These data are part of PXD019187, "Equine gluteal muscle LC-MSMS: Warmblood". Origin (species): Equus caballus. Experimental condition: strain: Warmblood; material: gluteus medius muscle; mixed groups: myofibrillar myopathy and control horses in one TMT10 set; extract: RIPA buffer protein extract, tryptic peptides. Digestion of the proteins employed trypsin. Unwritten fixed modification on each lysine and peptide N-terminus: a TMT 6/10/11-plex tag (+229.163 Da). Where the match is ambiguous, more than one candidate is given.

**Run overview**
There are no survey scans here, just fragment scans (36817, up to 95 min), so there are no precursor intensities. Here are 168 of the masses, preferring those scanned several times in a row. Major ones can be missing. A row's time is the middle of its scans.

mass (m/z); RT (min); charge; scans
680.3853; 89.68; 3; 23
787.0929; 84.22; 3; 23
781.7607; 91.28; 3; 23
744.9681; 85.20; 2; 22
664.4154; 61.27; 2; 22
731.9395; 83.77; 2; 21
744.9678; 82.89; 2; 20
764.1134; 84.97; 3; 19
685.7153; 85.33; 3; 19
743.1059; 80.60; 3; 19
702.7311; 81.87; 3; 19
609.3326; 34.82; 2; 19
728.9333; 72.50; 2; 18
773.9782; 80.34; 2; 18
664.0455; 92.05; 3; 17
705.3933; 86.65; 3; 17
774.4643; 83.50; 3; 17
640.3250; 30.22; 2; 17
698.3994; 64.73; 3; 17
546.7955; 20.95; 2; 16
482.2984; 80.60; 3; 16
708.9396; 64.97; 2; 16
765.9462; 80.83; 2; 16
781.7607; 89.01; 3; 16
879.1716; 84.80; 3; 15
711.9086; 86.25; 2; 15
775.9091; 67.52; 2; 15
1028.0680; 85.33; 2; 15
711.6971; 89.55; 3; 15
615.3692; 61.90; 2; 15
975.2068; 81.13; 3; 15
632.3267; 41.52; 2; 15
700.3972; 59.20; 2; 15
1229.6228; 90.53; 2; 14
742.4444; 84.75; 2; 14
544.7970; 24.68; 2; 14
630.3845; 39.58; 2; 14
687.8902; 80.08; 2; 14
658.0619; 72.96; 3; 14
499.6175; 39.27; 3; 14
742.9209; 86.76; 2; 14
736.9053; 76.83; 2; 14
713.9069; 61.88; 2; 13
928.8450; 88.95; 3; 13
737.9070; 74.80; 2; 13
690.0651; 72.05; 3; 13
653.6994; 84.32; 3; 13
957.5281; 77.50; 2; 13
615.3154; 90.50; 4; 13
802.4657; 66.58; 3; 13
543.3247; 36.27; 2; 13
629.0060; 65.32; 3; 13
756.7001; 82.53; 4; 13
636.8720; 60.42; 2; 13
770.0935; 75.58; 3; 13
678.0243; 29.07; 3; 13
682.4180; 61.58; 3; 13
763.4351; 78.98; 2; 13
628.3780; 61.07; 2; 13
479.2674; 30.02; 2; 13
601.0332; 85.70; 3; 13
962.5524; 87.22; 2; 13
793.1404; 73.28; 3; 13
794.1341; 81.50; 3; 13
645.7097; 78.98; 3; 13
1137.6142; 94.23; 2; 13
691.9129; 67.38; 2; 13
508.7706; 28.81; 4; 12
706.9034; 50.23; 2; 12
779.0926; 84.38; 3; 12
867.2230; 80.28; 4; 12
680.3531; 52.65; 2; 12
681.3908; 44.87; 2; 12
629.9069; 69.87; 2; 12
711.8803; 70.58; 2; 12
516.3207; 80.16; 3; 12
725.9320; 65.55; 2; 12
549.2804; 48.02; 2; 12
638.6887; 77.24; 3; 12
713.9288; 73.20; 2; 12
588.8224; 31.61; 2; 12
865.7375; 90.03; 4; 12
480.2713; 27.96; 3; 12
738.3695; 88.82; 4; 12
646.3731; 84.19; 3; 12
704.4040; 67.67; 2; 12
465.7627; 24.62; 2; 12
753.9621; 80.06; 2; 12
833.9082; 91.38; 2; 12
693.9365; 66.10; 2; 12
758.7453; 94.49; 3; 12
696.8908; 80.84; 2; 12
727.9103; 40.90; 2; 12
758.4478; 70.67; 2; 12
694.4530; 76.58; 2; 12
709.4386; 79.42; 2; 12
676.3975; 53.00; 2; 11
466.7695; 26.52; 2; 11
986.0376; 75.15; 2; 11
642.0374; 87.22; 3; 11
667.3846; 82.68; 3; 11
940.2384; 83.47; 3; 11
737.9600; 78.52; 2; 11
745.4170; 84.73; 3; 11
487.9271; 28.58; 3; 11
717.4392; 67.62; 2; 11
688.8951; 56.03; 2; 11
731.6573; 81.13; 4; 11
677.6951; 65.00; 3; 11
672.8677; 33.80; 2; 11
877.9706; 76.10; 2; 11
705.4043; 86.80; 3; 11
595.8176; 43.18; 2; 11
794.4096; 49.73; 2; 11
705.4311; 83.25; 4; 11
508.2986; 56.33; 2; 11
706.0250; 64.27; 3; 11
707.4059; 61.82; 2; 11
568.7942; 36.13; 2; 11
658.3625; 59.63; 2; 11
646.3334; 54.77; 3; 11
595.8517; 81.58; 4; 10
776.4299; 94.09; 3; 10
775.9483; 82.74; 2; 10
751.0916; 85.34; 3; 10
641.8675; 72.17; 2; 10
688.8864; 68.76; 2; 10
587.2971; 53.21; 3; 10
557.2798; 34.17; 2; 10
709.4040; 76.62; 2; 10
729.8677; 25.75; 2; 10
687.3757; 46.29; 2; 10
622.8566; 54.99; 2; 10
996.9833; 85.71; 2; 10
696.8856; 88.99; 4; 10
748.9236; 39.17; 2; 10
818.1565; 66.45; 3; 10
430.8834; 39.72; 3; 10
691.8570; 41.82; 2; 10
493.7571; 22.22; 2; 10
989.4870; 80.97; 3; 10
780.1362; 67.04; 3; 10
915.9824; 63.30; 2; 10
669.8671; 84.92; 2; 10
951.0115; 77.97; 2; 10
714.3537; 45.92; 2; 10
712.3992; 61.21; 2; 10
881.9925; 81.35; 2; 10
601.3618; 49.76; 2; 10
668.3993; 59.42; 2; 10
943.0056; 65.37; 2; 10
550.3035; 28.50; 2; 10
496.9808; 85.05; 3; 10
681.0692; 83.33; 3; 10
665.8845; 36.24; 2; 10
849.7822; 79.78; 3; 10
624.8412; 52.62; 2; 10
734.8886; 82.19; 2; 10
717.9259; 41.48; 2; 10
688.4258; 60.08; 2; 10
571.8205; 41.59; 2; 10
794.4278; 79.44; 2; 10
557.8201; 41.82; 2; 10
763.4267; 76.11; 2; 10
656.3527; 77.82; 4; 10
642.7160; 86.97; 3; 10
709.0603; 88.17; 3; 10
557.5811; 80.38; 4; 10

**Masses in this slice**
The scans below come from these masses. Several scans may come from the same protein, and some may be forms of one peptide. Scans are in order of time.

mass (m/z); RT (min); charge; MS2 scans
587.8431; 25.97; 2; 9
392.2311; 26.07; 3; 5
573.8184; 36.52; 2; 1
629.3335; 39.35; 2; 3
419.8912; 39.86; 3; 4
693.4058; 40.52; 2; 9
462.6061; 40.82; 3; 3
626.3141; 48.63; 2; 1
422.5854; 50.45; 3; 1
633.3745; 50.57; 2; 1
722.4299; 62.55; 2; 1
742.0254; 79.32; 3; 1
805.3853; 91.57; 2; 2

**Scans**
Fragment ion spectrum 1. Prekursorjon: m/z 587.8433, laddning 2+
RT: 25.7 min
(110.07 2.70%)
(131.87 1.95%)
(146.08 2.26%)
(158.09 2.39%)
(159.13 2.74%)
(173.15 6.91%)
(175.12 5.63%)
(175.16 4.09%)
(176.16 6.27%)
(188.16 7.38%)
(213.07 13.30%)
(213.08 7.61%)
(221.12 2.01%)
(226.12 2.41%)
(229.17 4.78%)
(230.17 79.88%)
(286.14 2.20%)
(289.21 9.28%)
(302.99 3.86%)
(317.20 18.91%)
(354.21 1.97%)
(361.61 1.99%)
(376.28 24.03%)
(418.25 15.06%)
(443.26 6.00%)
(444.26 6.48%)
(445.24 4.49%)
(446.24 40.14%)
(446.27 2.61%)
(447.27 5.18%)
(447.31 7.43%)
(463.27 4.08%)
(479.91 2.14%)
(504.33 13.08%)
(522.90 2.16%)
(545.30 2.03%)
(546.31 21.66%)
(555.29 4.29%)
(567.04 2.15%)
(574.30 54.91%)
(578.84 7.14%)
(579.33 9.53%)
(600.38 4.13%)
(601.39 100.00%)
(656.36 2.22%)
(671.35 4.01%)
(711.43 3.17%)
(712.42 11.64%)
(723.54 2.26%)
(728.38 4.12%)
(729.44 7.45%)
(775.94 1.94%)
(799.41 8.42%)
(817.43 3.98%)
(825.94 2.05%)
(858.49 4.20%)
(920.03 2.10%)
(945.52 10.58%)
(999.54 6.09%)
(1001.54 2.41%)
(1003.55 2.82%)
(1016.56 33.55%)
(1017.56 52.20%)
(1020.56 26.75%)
Proposed peptide: SEQPGAK
How sure: near certain
Ions assigned: internal QP = 226.12; intact tag = 230.17; a1 = 289.21; b1 = 317.20; y1 = 376.28; a2 = 418.25; b2 = 446.24; y2 = 447.31; y3 = 504.33; a3 = 546.31; b3 = 574.30; prec-H2O^2 = 578.84; prec-NH3^2 = 579.33; y4 = 601.39; b4 = 671.35; y5-NH3 = 712.42; b5 = 728.38; y5 = 729.44; b6 = 799.41; y6 = 858.49

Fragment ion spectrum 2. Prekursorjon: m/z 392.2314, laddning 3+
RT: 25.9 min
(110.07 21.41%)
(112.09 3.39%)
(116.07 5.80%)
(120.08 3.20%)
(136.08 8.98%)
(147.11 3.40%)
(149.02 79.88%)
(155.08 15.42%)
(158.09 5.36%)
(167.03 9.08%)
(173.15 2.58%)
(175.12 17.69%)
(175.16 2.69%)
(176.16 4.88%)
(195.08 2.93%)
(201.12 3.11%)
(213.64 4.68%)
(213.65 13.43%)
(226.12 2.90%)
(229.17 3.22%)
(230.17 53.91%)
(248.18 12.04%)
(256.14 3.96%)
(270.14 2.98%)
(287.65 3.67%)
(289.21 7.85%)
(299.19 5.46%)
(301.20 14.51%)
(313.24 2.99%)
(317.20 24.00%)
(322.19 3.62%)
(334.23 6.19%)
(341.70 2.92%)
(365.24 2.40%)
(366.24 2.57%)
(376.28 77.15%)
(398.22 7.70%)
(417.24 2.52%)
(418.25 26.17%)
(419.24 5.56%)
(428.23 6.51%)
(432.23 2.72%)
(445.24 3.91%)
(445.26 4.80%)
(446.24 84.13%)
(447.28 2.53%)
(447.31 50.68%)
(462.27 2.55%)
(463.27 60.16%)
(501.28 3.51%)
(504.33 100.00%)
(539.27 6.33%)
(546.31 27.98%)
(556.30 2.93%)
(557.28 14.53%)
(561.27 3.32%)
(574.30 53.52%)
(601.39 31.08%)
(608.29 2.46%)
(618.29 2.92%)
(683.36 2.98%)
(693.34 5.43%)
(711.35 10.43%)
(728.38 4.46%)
Same neutral mass as scan 1, in a different charge state and at about the same time. The peaks in common include scan 1's b1, b2, b3, b5, y1, y2, y3 and y4.
Proposed peptide: SEQPGAK
How sure: near certain
Ions assigned: internal PG = 155.08; internal QP = 226.12; intact tag = 230.17; a1 = 289.21; y4^2 = 301.20; b1 = 317.20; y1 = 376.28; a2 = 418.25; b2-H2O = 428.23; b2 = 446.24; y2 = 447.31; y3 = 504.33; a3 = 546.31; b3-H2O = 556.30; b3-NH3 = 557.28; b3 = 574.30; y4 = 601.39; b5-NH3 = 711.35; b5 = 728.38

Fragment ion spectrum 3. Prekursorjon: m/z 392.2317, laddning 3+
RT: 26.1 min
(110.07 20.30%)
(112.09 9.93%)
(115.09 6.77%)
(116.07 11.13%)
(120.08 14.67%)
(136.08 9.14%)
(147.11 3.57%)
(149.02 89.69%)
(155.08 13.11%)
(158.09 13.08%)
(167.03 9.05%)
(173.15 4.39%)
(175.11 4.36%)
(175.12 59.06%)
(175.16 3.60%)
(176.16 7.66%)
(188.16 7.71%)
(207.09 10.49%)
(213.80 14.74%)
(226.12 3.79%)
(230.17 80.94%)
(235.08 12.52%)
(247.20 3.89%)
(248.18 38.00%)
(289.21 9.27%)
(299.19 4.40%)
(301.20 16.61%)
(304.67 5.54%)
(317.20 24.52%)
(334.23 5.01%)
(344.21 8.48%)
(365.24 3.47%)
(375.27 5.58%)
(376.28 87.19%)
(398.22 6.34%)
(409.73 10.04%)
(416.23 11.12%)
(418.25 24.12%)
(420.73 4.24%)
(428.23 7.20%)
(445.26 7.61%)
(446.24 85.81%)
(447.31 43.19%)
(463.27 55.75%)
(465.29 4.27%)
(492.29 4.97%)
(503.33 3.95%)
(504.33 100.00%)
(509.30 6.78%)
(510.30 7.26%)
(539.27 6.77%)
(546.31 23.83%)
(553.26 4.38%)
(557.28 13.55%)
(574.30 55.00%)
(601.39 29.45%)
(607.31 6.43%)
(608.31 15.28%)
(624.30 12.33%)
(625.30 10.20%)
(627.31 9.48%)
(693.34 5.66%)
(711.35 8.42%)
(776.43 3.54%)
The same precursor as scan 2 and at about the same time. Shared peaks include scan 2's b1, b2, b3, y1, y2, y3, y4 and y4^2.
Proposed peptide: SEQPGAK
How sure: near certain
Ions assigned: internal PG = 155.08; internal QP = 226.12; intact tag = 230.17; a1 = 289.21; y4^2 = 301.20; b1 = 317.20; y1 = 376.28; a2 = 418.25; b2-H2O = 428.23; b2 = 446.24; y2 = 447.31; y3 = 504.33; a3 = 546.31; b3-NH3 = 557.28; b3 = 574.30; y4 = 601.39; b5-NH3 = 711.35

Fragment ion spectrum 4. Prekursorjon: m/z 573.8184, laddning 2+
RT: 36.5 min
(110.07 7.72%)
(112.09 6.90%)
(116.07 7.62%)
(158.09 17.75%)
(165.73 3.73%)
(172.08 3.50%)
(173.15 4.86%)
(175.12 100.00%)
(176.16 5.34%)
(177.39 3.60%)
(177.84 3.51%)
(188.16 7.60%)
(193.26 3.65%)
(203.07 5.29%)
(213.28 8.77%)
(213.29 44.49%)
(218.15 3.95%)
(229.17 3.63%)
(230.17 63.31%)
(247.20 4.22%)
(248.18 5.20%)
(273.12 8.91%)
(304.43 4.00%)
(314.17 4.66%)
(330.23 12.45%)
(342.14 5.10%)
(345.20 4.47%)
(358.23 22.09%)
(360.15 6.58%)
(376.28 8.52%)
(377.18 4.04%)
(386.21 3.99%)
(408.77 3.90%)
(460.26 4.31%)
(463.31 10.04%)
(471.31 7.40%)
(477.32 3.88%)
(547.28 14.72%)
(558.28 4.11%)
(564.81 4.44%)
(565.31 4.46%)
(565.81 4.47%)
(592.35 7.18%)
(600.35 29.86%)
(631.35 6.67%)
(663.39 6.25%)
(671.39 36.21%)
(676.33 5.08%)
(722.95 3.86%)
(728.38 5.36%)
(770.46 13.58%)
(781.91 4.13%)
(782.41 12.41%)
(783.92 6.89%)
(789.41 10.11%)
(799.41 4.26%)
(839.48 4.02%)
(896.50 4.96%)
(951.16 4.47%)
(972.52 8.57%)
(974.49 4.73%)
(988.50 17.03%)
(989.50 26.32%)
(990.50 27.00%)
Proposed peptide: QLEAVSDR
How sure: near certain
Ions assigned: immonium R-NH3 = 112.09; y1-NH3 = 158.09; y1 = 175.12; internal SD = 203.07; intact tag = 230.17; y2-NH3 = 273.12; internal LEA = 314.17; a1 = 330.23; b1 = 358.23; y3-NH3 = 360.15; y3 = 377.18; b2 = 471.31; y5 = 547.28; prec-H2O^2 = 564.81; prec-NH3^2 = 565.31; prec-NH3^2 M+1 = 565.81; b3 = 600.35; b4 = 671.39; y6 = 676.33; b5 = 770.46; y7 = 789.41; b6-H2O = 839.48; b7 = 972.52

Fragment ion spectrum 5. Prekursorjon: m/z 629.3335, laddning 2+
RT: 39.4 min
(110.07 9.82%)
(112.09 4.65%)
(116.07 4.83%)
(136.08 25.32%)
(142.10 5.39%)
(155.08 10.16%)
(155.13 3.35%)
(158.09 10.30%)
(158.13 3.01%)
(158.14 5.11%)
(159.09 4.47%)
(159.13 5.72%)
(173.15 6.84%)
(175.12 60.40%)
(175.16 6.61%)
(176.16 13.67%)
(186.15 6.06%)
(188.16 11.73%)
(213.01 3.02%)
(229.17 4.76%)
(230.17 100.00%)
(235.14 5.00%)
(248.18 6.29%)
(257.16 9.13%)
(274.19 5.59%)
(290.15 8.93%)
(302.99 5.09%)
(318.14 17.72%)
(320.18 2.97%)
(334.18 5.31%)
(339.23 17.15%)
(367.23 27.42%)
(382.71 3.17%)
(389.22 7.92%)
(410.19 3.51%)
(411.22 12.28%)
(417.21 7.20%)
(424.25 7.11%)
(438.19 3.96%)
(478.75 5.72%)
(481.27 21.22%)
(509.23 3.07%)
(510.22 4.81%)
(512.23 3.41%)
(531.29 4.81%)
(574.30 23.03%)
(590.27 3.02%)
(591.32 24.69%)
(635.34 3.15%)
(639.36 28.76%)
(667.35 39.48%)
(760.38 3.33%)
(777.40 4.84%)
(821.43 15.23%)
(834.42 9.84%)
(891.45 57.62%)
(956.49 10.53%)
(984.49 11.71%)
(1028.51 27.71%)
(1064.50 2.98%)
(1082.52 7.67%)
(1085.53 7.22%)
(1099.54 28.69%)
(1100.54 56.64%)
Proposed peptide: HGGWPGYVR
How sure: near certain
Ions assigned: immonium H = 110.07; immonium R-NH3 = 112.09; immonium Y = 136.08; internal PG = 155.08; y1-NH3 = 158.09; immonium W = 159.09; y1 = 175.12; intact tag = 230.17; y2-NH3 = 257.16; y2 = 274.19; internal PGY = 318.14; b4^2 = 334.18; a1 = 339.23; b1 = 367.23; b5^2 = 382.71; b6^2 = 411.22; internal PGYV = 417.21; b2 = 424.25; b3 = 481.27; y5-NH3 = 574.30; y5 = 591.32; a4 = 639.36; b4 = 667.35; y6-NH3 = 760.38; y6 = 777.40; b6 = 821.43; y7 = 834.42; y8 = 891.45; a7 = 956.49; b7 = 984.49

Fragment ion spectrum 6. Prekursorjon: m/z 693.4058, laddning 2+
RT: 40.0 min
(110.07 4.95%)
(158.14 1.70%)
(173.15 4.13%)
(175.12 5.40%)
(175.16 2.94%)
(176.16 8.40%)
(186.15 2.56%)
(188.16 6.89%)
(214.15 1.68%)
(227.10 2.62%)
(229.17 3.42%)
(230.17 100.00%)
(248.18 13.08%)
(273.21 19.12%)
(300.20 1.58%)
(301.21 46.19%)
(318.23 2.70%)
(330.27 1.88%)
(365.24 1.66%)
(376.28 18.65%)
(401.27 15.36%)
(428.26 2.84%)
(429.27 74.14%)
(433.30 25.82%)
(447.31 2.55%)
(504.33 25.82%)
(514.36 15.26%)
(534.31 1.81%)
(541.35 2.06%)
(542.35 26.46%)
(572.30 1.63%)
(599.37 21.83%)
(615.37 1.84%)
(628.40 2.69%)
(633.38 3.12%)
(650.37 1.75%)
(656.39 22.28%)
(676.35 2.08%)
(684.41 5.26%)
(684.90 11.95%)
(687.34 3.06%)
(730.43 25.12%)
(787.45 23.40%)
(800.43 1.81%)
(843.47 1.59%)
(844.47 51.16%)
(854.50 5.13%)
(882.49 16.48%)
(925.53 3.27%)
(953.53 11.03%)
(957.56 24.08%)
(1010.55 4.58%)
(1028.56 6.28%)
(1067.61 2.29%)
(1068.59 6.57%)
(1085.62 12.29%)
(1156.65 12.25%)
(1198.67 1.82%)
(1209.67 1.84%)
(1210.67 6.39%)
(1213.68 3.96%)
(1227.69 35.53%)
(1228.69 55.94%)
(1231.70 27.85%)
Proposed peptide: AQLGGPEAGK
How sure: near certain
Ions assigned: internal PE = 227.10; intact tag = 230.17; a1 = 273.21; b1 = 301.21; y1 = 376.28; a2 = 401.27; b2 = 429.27; y2 = 433.30; y3 = 504.33; a3 = 514.36; y9-H2O^2 = 534.31; b3 = 542.35; b4 = 599.37; y4-H2O = 615.37; a5 = 628.40; y4 = 633.38; b5 = 656.39; prec-H2O^2 = 684.41; prec-NH3^2 = 684.90; y5 = 730.43; y6 = 787.45; y7 = 844.47; a7 = 854.50; b7 = 882.49; a8 = 925.53; b8 = 953.53; y8 = 957.56; b9 = 1010.55; y9-H2O = 1067.61; y9-NH3 = 1068.59; y9 = 1085.62

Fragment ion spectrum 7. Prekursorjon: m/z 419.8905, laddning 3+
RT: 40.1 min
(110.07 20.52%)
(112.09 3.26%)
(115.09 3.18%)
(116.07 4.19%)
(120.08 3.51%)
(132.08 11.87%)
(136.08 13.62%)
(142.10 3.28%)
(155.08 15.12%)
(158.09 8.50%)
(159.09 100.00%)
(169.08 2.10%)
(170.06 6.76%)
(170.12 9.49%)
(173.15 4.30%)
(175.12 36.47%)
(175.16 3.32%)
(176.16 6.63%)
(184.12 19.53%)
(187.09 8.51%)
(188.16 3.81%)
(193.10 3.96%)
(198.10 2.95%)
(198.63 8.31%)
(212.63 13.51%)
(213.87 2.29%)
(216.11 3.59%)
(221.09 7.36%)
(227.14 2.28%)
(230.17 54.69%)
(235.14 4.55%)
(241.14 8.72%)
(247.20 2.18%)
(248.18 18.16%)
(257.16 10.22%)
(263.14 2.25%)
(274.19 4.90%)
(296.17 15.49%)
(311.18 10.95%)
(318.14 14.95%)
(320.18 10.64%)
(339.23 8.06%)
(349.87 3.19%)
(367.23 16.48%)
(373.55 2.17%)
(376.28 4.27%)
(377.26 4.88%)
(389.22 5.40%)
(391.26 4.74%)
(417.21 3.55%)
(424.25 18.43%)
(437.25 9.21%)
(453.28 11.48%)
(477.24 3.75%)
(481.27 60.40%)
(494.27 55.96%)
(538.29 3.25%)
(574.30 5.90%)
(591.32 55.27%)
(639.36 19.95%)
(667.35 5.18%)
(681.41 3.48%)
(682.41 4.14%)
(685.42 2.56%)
Same neutral mass as scan 5, in a different charge state. The peaks in common include that scan's b1, b2, b3, b4, y1, y2 and y5.
Proposed peptide: HGGWPGYVR
How sure: near certain
Ions assigned: immonium H = 110.07; immonium R-NH3 = 112.09; immonium Y = 136.08; internal PG = 155.08; y1-NH3 = 158.09; immonium W = 159.09; y1 = 175.12; b1^2 = 184.12; internal GY-CO = 193.10; b2^2 = 212.63; internal GY = 221.09; intact tag = 230.17; internal YV-CO = 235.14; b3^2 = 241.14; y2-NH3 = 257.16; internal YV = 263.14; y2 = 274.19; y5^2 = 296.17; internal PGY = 318.14; a1 = 339.23; b1 = 367.23; internal PGYV = 417.21; b2 = 424.25; y3 = 437.25; a3 = 453.28; y4-NH3 = 477.24; b3 = 481.27; y4 = 494.27; y5-NH3 = 574.30; y5 = 591.32; a4 = 639.36; b4 = 667.35

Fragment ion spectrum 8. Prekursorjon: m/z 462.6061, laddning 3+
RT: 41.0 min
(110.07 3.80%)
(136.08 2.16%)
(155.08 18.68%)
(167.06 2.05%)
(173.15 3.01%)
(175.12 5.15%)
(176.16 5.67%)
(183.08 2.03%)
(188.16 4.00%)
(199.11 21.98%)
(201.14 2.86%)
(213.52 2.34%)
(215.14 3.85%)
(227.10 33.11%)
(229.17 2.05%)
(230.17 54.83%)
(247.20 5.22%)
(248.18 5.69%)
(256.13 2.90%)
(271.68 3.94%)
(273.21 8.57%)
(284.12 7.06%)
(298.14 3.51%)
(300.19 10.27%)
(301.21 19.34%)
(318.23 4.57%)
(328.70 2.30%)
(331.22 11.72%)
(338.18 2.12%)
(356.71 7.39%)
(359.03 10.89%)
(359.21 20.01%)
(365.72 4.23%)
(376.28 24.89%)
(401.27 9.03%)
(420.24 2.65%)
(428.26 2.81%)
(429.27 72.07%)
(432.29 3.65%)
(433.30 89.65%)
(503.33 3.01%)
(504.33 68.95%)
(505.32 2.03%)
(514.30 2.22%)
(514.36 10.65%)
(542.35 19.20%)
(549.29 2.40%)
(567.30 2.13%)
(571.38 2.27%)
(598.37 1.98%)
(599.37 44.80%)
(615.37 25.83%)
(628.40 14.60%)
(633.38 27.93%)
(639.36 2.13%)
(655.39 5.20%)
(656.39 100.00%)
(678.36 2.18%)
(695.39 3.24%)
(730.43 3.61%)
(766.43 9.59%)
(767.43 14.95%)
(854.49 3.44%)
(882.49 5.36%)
The same neutral mass as scan 6, in a different charge state. Recurring here: that scan's b4, b5, b7, y1, y2, y3, y4 and y5.
Proposed peptide: AQLGGPEAGK
How sure: near certain
Ions assigned: internal GP = 155.08; internal PE-CO = 199.11; internal PE = 227.10; intact tag = 230.17; a1 = 273.21; internal GPE = 284.12; internal PEA = 298.14; b1 = 301.21; y5-H2O^2 = 356.71; y5^2 = 365.72; y1 = 376.28; a2 = 401.27; b2 = 429.27; y2 = 433.30; y3 = 504.33; a3 = 514.36; b3 = 542.35; a4 = 571.38; b4 = 599.37; y4-H2O = 615.37; a5 = 628.40; y4 = 633.38; b5-NH3 = 639.36; b5 = 656.39; y5 = 730.43; a7 = 854.49; b7 = 882.49

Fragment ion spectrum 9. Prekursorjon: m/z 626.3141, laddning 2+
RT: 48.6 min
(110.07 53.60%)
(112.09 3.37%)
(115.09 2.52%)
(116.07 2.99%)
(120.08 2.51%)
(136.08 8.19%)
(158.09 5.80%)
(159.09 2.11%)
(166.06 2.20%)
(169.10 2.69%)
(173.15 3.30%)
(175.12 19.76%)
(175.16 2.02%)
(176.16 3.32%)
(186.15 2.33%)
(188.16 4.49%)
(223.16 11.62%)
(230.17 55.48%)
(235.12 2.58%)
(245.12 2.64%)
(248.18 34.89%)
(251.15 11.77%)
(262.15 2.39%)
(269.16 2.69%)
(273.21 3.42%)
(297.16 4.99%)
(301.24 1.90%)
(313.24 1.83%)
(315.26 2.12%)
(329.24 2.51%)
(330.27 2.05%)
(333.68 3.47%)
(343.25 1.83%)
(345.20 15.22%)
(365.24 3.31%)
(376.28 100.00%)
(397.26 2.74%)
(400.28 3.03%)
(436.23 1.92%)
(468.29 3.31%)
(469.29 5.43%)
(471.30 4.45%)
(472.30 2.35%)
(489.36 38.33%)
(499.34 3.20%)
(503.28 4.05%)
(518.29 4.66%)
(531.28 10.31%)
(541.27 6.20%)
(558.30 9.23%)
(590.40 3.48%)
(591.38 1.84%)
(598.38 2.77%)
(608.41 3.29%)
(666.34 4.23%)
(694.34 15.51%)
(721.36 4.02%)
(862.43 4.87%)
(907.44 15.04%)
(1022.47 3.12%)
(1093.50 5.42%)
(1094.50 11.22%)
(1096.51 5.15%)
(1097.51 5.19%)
Proposed peptide: DWYPAQSR
How sure: near certain
Ions assigned: immonium R-NH3 = 112.09; immonium Y = 136.08; y1-NH3 = 158.09; immonium W = 159.09; y1 = 175.12; intact tag = 230.17; y2-NH3 = 245.12; y2 = 262.15; internal PAQ = 297.16; b1 = 345.20; a2 = 503.28; b2 = 531.28; y5-NH3 = 541.27; y5 = 558.30; a3 = 666.34; b3 = 694.34; y6 = 721.36; b5 = 862.43; y7 = 907.44

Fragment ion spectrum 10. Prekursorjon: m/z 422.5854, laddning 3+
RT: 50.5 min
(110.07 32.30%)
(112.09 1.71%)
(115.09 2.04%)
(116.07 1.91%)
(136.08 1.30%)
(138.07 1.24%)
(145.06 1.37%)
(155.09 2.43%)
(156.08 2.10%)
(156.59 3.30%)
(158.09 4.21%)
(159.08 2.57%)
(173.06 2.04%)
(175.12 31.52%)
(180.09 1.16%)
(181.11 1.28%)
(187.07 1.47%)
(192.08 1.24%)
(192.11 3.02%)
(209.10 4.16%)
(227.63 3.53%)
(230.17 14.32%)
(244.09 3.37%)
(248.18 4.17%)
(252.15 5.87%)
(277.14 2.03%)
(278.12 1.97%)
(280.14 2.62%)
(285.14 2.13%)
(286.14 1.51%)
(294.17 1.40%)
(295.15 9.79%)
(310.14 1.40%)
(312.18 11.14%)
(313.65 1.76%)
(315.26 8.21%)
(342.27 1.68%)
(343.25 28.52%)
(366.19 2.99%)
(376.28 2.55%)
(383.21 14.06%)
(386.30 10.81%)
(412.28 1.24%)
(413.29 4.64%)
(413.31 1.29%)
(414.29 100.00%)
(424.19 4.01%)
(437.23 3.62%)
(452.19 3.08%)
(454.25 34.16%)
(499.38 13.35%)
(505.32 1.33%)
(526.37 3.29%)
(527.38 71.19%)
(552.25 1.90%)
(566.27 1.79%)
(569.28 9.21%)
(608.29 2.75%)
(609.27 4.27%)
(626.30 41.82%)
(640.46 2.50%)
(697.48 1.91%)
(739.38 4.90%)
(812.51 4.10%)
Proposed peptide: LALIGDAAHR
How sure: near certain
Ions assigned: immonium H = 110.07; immonium R-NH3 = 112.09; internal GD-CO = 145.06; y2^2 = 156.59; y1-NH3 = 158.09; internal DA-CO = 159.08; internal GD = 173.06; y1 = 175.12; internal AH-CO = 181.11; internal DA = 187.07; y3^2 = 192.11; internal AH = 209.10; y4^2 = 227.63; intact tag = 230.17; internal GDA = 244.09; internal AAH = 280.14; y5^2 = 285.14; internal IGD = 286.14; y2-H2O = 294.17; y2-NH3 = 295.15; y2 = 312.18; y6^2 = 313.65; a1 = 315.26; b1 = 343.25; y3-NH3 = 366.19; y3 = 383.21; a2 = 386.30; b2 = 414.29; y4-NH3 = 437.23; y4 = 454.25; a3 = 499.38; b3 = 527.38; y5-NH3 = 552.25; y5 = 569.28; y6-H2O = 608.29; y6-NH3 = 609.27; y6 = 626.30; b4 = 640.46; b5 = 697.48; y7 = 739.38; b6 = 812.51

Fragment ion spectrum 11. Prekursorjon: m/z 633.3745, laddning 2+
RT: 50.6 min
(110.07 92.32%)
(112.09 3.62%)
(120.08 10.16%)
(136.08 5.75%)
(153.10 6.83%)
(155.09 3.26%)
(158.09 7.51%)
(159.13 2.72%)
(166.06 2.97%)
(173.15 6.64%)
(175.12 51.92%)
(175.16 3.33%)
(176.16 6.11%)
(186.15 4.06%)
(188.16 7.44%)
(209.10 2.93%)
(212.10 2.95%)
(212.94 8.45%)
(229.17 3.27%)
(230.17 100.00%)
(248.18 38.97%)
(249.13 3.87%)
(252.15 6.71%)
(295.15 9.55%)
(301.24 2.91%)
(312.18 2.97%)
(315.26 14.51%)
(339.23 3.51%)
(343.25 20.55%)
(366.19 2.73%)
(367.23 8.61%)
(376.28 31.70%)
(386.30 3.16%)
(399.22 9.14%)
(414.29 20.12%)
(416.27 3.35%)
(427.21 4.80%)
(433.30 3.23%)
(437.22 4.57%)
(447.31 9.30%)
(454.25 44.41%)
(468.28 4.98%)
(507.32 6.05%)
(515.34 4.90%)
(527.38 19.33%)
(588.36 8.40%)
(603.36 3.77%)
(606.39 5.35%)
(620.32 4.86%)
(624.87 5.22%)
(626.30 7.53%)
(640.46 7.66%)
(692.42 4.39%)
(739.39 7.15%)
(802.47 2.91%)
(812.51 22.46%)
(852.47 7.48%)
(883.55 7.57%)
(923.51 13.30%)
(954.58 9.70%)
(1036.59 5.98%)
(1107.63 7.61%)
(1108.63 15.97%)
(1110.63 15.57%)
The same neutral mass as scan 10, at another charge and at about the same time. The peaks in common include scan 10's b3, b4, b6, y1, y2, y4, y6 and y7.
Proposed peptide: LALIGDAAHR
How sure: near certain
Ions assigned: immonium H = 110.07; immonium R-NH3 = 112.09; y1-NH3 = 158.09; y1 = 175.12; internal AH = 209.10; intact tag = 230.17; y2-NH3 = 295.15; y2 = 312.18; a1 = 315.26; b1 = 343.25; y3-NH3 = 366.19; a2 = 386.30; internal LIGD = 399.22; b2 = 414.29; y4-NH3 = 437.22; y4 = 454.25; b3 = 527.38; prec-NH3^2 = 624.87; y6 = 626.30; b4 = 640.46; y7 = 739.39; b6 = 812.51; y8 = 852.47; b7 = 883.55; y9 = 923.51; b8 = 954.58

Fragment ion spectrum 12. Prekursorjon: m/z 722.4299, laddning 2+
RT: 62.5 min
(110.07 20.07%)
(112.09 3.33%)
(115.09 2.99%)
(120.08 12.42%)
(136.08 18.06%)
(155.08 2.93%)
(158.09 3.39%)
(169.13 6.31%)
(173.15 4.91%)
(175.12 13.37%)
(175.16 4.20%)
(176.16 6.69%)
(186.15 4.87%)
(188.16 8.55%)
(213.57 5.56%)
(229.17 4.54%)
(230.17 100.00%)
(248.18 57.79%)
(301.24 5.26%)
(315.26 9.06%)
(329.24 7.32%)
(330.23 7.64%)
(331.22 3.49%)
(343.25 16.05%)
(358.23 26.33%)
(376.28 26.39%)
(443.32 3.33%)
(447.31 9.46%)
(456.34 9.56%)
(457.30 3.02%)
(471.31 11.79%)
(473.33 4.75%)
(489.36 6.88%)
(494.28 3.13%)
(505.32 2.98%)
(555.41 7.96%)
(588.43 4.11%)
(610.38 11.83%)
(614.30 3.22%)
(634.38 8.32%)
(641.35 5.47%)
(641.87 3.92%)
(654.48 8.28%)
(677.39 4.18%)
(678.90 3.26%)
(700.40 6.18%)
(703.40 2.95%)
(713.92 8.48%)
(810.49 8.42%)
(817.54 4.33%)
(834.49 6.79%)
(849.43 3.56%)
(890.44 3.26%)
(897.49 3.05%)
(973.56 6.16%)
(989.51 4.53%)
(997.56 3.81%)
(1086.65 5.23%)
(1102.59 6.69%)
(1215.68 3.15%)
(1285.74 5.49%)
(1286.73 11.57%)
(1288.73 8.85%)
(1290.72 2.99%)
Proposed peptide: QLYSIYAK
How sure: near certain
Ions assigned: immonium Y = 136.08; intact tag = 230.17; a1 = 330.23; b1 = 358.23; y1 = 376.28; a2 = 443.32; y2 = 447.31; b2 = 471.31; y3 = 610.38; b3 = 634.38; b4-H2O = 703.40; prec-NH3^2 = 713.92; y5 = 810.49; b5 = 834.49; y6 = 973.56; b6 = 997.56; y7 = 1086.65

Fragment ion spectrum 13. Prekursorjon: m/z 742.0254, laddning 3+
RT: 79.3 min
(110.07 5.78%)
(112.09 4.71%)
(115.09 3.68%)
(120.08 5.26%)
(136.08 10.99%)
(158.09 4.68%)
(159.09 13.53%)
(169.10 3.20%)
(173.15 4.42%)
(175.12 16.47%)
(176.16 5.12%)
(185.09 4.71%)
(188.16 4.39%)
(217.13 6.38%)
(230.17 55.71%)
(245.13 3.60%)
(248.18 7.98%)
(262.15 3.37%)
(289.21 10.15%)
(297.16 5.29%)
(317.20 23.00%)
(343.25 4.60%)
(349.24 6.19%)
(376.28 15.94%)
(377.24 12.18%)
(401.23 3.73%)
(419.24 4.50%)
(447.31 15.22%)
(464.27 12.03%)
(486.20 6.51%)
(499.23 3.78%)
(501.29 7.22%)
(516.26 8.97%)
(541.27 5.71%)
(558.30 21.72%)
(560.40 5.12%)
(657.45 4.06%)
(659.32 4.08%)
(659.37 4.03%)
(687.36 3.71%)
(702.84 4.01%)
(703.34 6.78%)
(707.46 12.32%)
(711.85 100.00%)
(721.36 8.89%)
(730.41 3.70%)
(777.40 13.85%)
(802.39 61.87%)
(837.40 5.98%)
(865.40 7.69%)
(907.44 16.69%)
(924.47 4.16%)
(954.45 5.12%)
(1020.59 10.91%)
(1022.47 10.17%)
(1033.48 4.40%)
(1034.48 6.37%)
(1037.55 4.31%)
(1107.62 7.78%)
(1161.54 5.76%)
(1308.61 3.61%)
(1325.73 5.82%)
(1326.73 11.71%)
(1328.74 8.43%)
Relative to scan 9, this peptide measures about 972.44 Da heavier. Recurring here: that scan's y1, y2, y5, y6 and y7.
Proposed peptide: SPSWDPFRDWYPAQSR
How sure: near certain
Ions assigned: immonium R-NH3 = 112.09; immonium F = 120.08; immonium Y = 136.08; y1-NH3 = 158.09; immonium W = 159.09; internal PA = 169.10; y1 = 175.12; internal PS = 185.09; intact tag = 230.17; y2-NH3 = 245.13; y2 = 262.15; a1 = 289.21; internal PAQ = 297.16; b1 = 317.20; internal PFR = 401.23; internal PSWD = 486.20; b3 = 501.29; internal DPFR = 516.26; y5-NH3 = 541.27; y5 = 558.30; b9^2 = 659.32; a4 = 659.37; b4 = 687.36; y11-H2O^2 = 702.84; y11-H2O^2 M+1 = 703.34; y11^2 = 711.85; y6 = 721.36; b5 = 802.39; internal PFRDWY = 865.40; y7 = 907.44; y15^2 = 954.45; y8 = 1022.47; y9-NH3 = 1161.54; y10-NH3 = 1308.61

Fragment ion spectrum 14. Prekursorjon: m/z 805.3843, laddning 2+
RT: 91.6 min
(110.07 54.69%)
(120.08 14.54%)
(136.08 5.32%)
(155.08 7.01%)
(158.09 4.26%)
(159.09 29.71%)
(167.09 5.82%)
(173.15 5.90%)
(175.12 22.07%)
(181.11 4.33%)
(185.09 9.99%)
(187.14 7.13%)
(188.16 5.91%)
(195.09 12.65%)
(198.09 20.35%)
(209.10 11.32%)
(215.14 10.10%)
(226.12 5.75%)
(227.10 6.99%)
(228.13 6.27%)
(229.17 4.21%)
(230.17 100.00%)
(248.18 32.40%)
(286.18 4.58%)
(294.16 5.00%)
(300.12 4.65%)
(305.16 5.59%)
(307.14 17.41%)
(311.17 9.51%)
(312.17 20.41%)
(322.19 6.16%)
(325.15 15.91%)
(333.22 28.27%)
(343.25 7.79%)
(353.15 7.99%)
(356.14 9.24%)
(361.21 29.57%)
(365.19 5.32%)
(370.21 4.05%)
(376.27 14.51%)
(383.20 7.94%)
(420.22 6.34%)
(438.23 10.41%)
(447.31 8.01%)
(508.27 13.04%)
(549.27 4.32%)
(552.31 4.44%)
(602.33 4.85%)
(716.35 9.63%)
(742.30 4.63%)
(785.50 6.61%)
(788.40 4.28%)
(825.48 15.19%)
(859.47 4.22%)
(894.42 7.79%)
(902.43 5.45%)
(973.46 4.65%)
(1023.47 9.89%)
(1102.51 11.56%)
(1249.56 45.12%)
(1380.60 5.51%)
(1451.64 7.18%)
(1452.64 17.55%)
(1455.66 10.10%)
Proposed peptide: MPEEWAEWFR
How sure: near certain
Ions assigned: immonium F = 120.08; y1-NH3 = 158.09; immonium W = 159.09; y1 = 175.12; intact tag = 230.17; y2-NH3 = 305.16; y2 = 322.19; a1 = 333.22; internal PEE = 356.14; b1 = 361.21; y3 = 508.27; b4 = 716.35; internal PEEWAE = 742.30; y6 = 894.42; b5 = 902.43; b6 = 973.46; y7 = 1023.47; b7 = 1102.51; y9 = 1249.56

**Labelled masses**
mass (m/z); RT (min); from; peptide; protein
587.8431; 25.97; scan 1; SEQPGAK; HSPB1
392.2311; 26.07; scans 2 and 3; SEQPGAK; HSPB1
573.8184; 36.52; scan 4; QLEAVSDR; COQ6
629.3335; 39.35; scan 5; HGGWPGYVR; HSPB1
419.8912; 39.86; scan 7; HGGWPGYVR; HSPB1
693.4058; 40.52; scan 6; AQLGGPEAGK; HSPB1
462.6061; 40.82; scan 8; AQLGGPEAGK; HSPB1
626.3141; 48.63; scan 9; DWYPAQSR; HSPB1
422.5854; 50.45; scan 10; LALIGDAAHR; COQ6
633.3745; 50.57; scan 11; LALIGDAAHR; COQ6
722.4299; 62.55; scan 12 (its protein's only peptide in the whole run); QLYSIYAK; CLPP (rests on one peptide)
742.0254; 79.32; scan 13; SPSWDPFRDWYPAQSR; HSPB1
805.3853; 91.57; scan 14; MPEEWAEWFR; HSPB1

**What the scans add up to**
- Scans 1, 2, 3, 5, 6, 7, 8, 9, 13 and 14: 6 peptides of Heat shock protein beta-1 (HSPB1, A0A3Q2GTN6). These scans cover residues 13-28, 39-57 and 173-189 of its 189 residues.
- Scans 4, 10 and 11: 2 peptides of Ubiquinone biosynthesis monooxygenase COQ6, mitochondrial (COQ6, F6W424). These scans cover residues 225-232 and 431-440 of its 538 residues.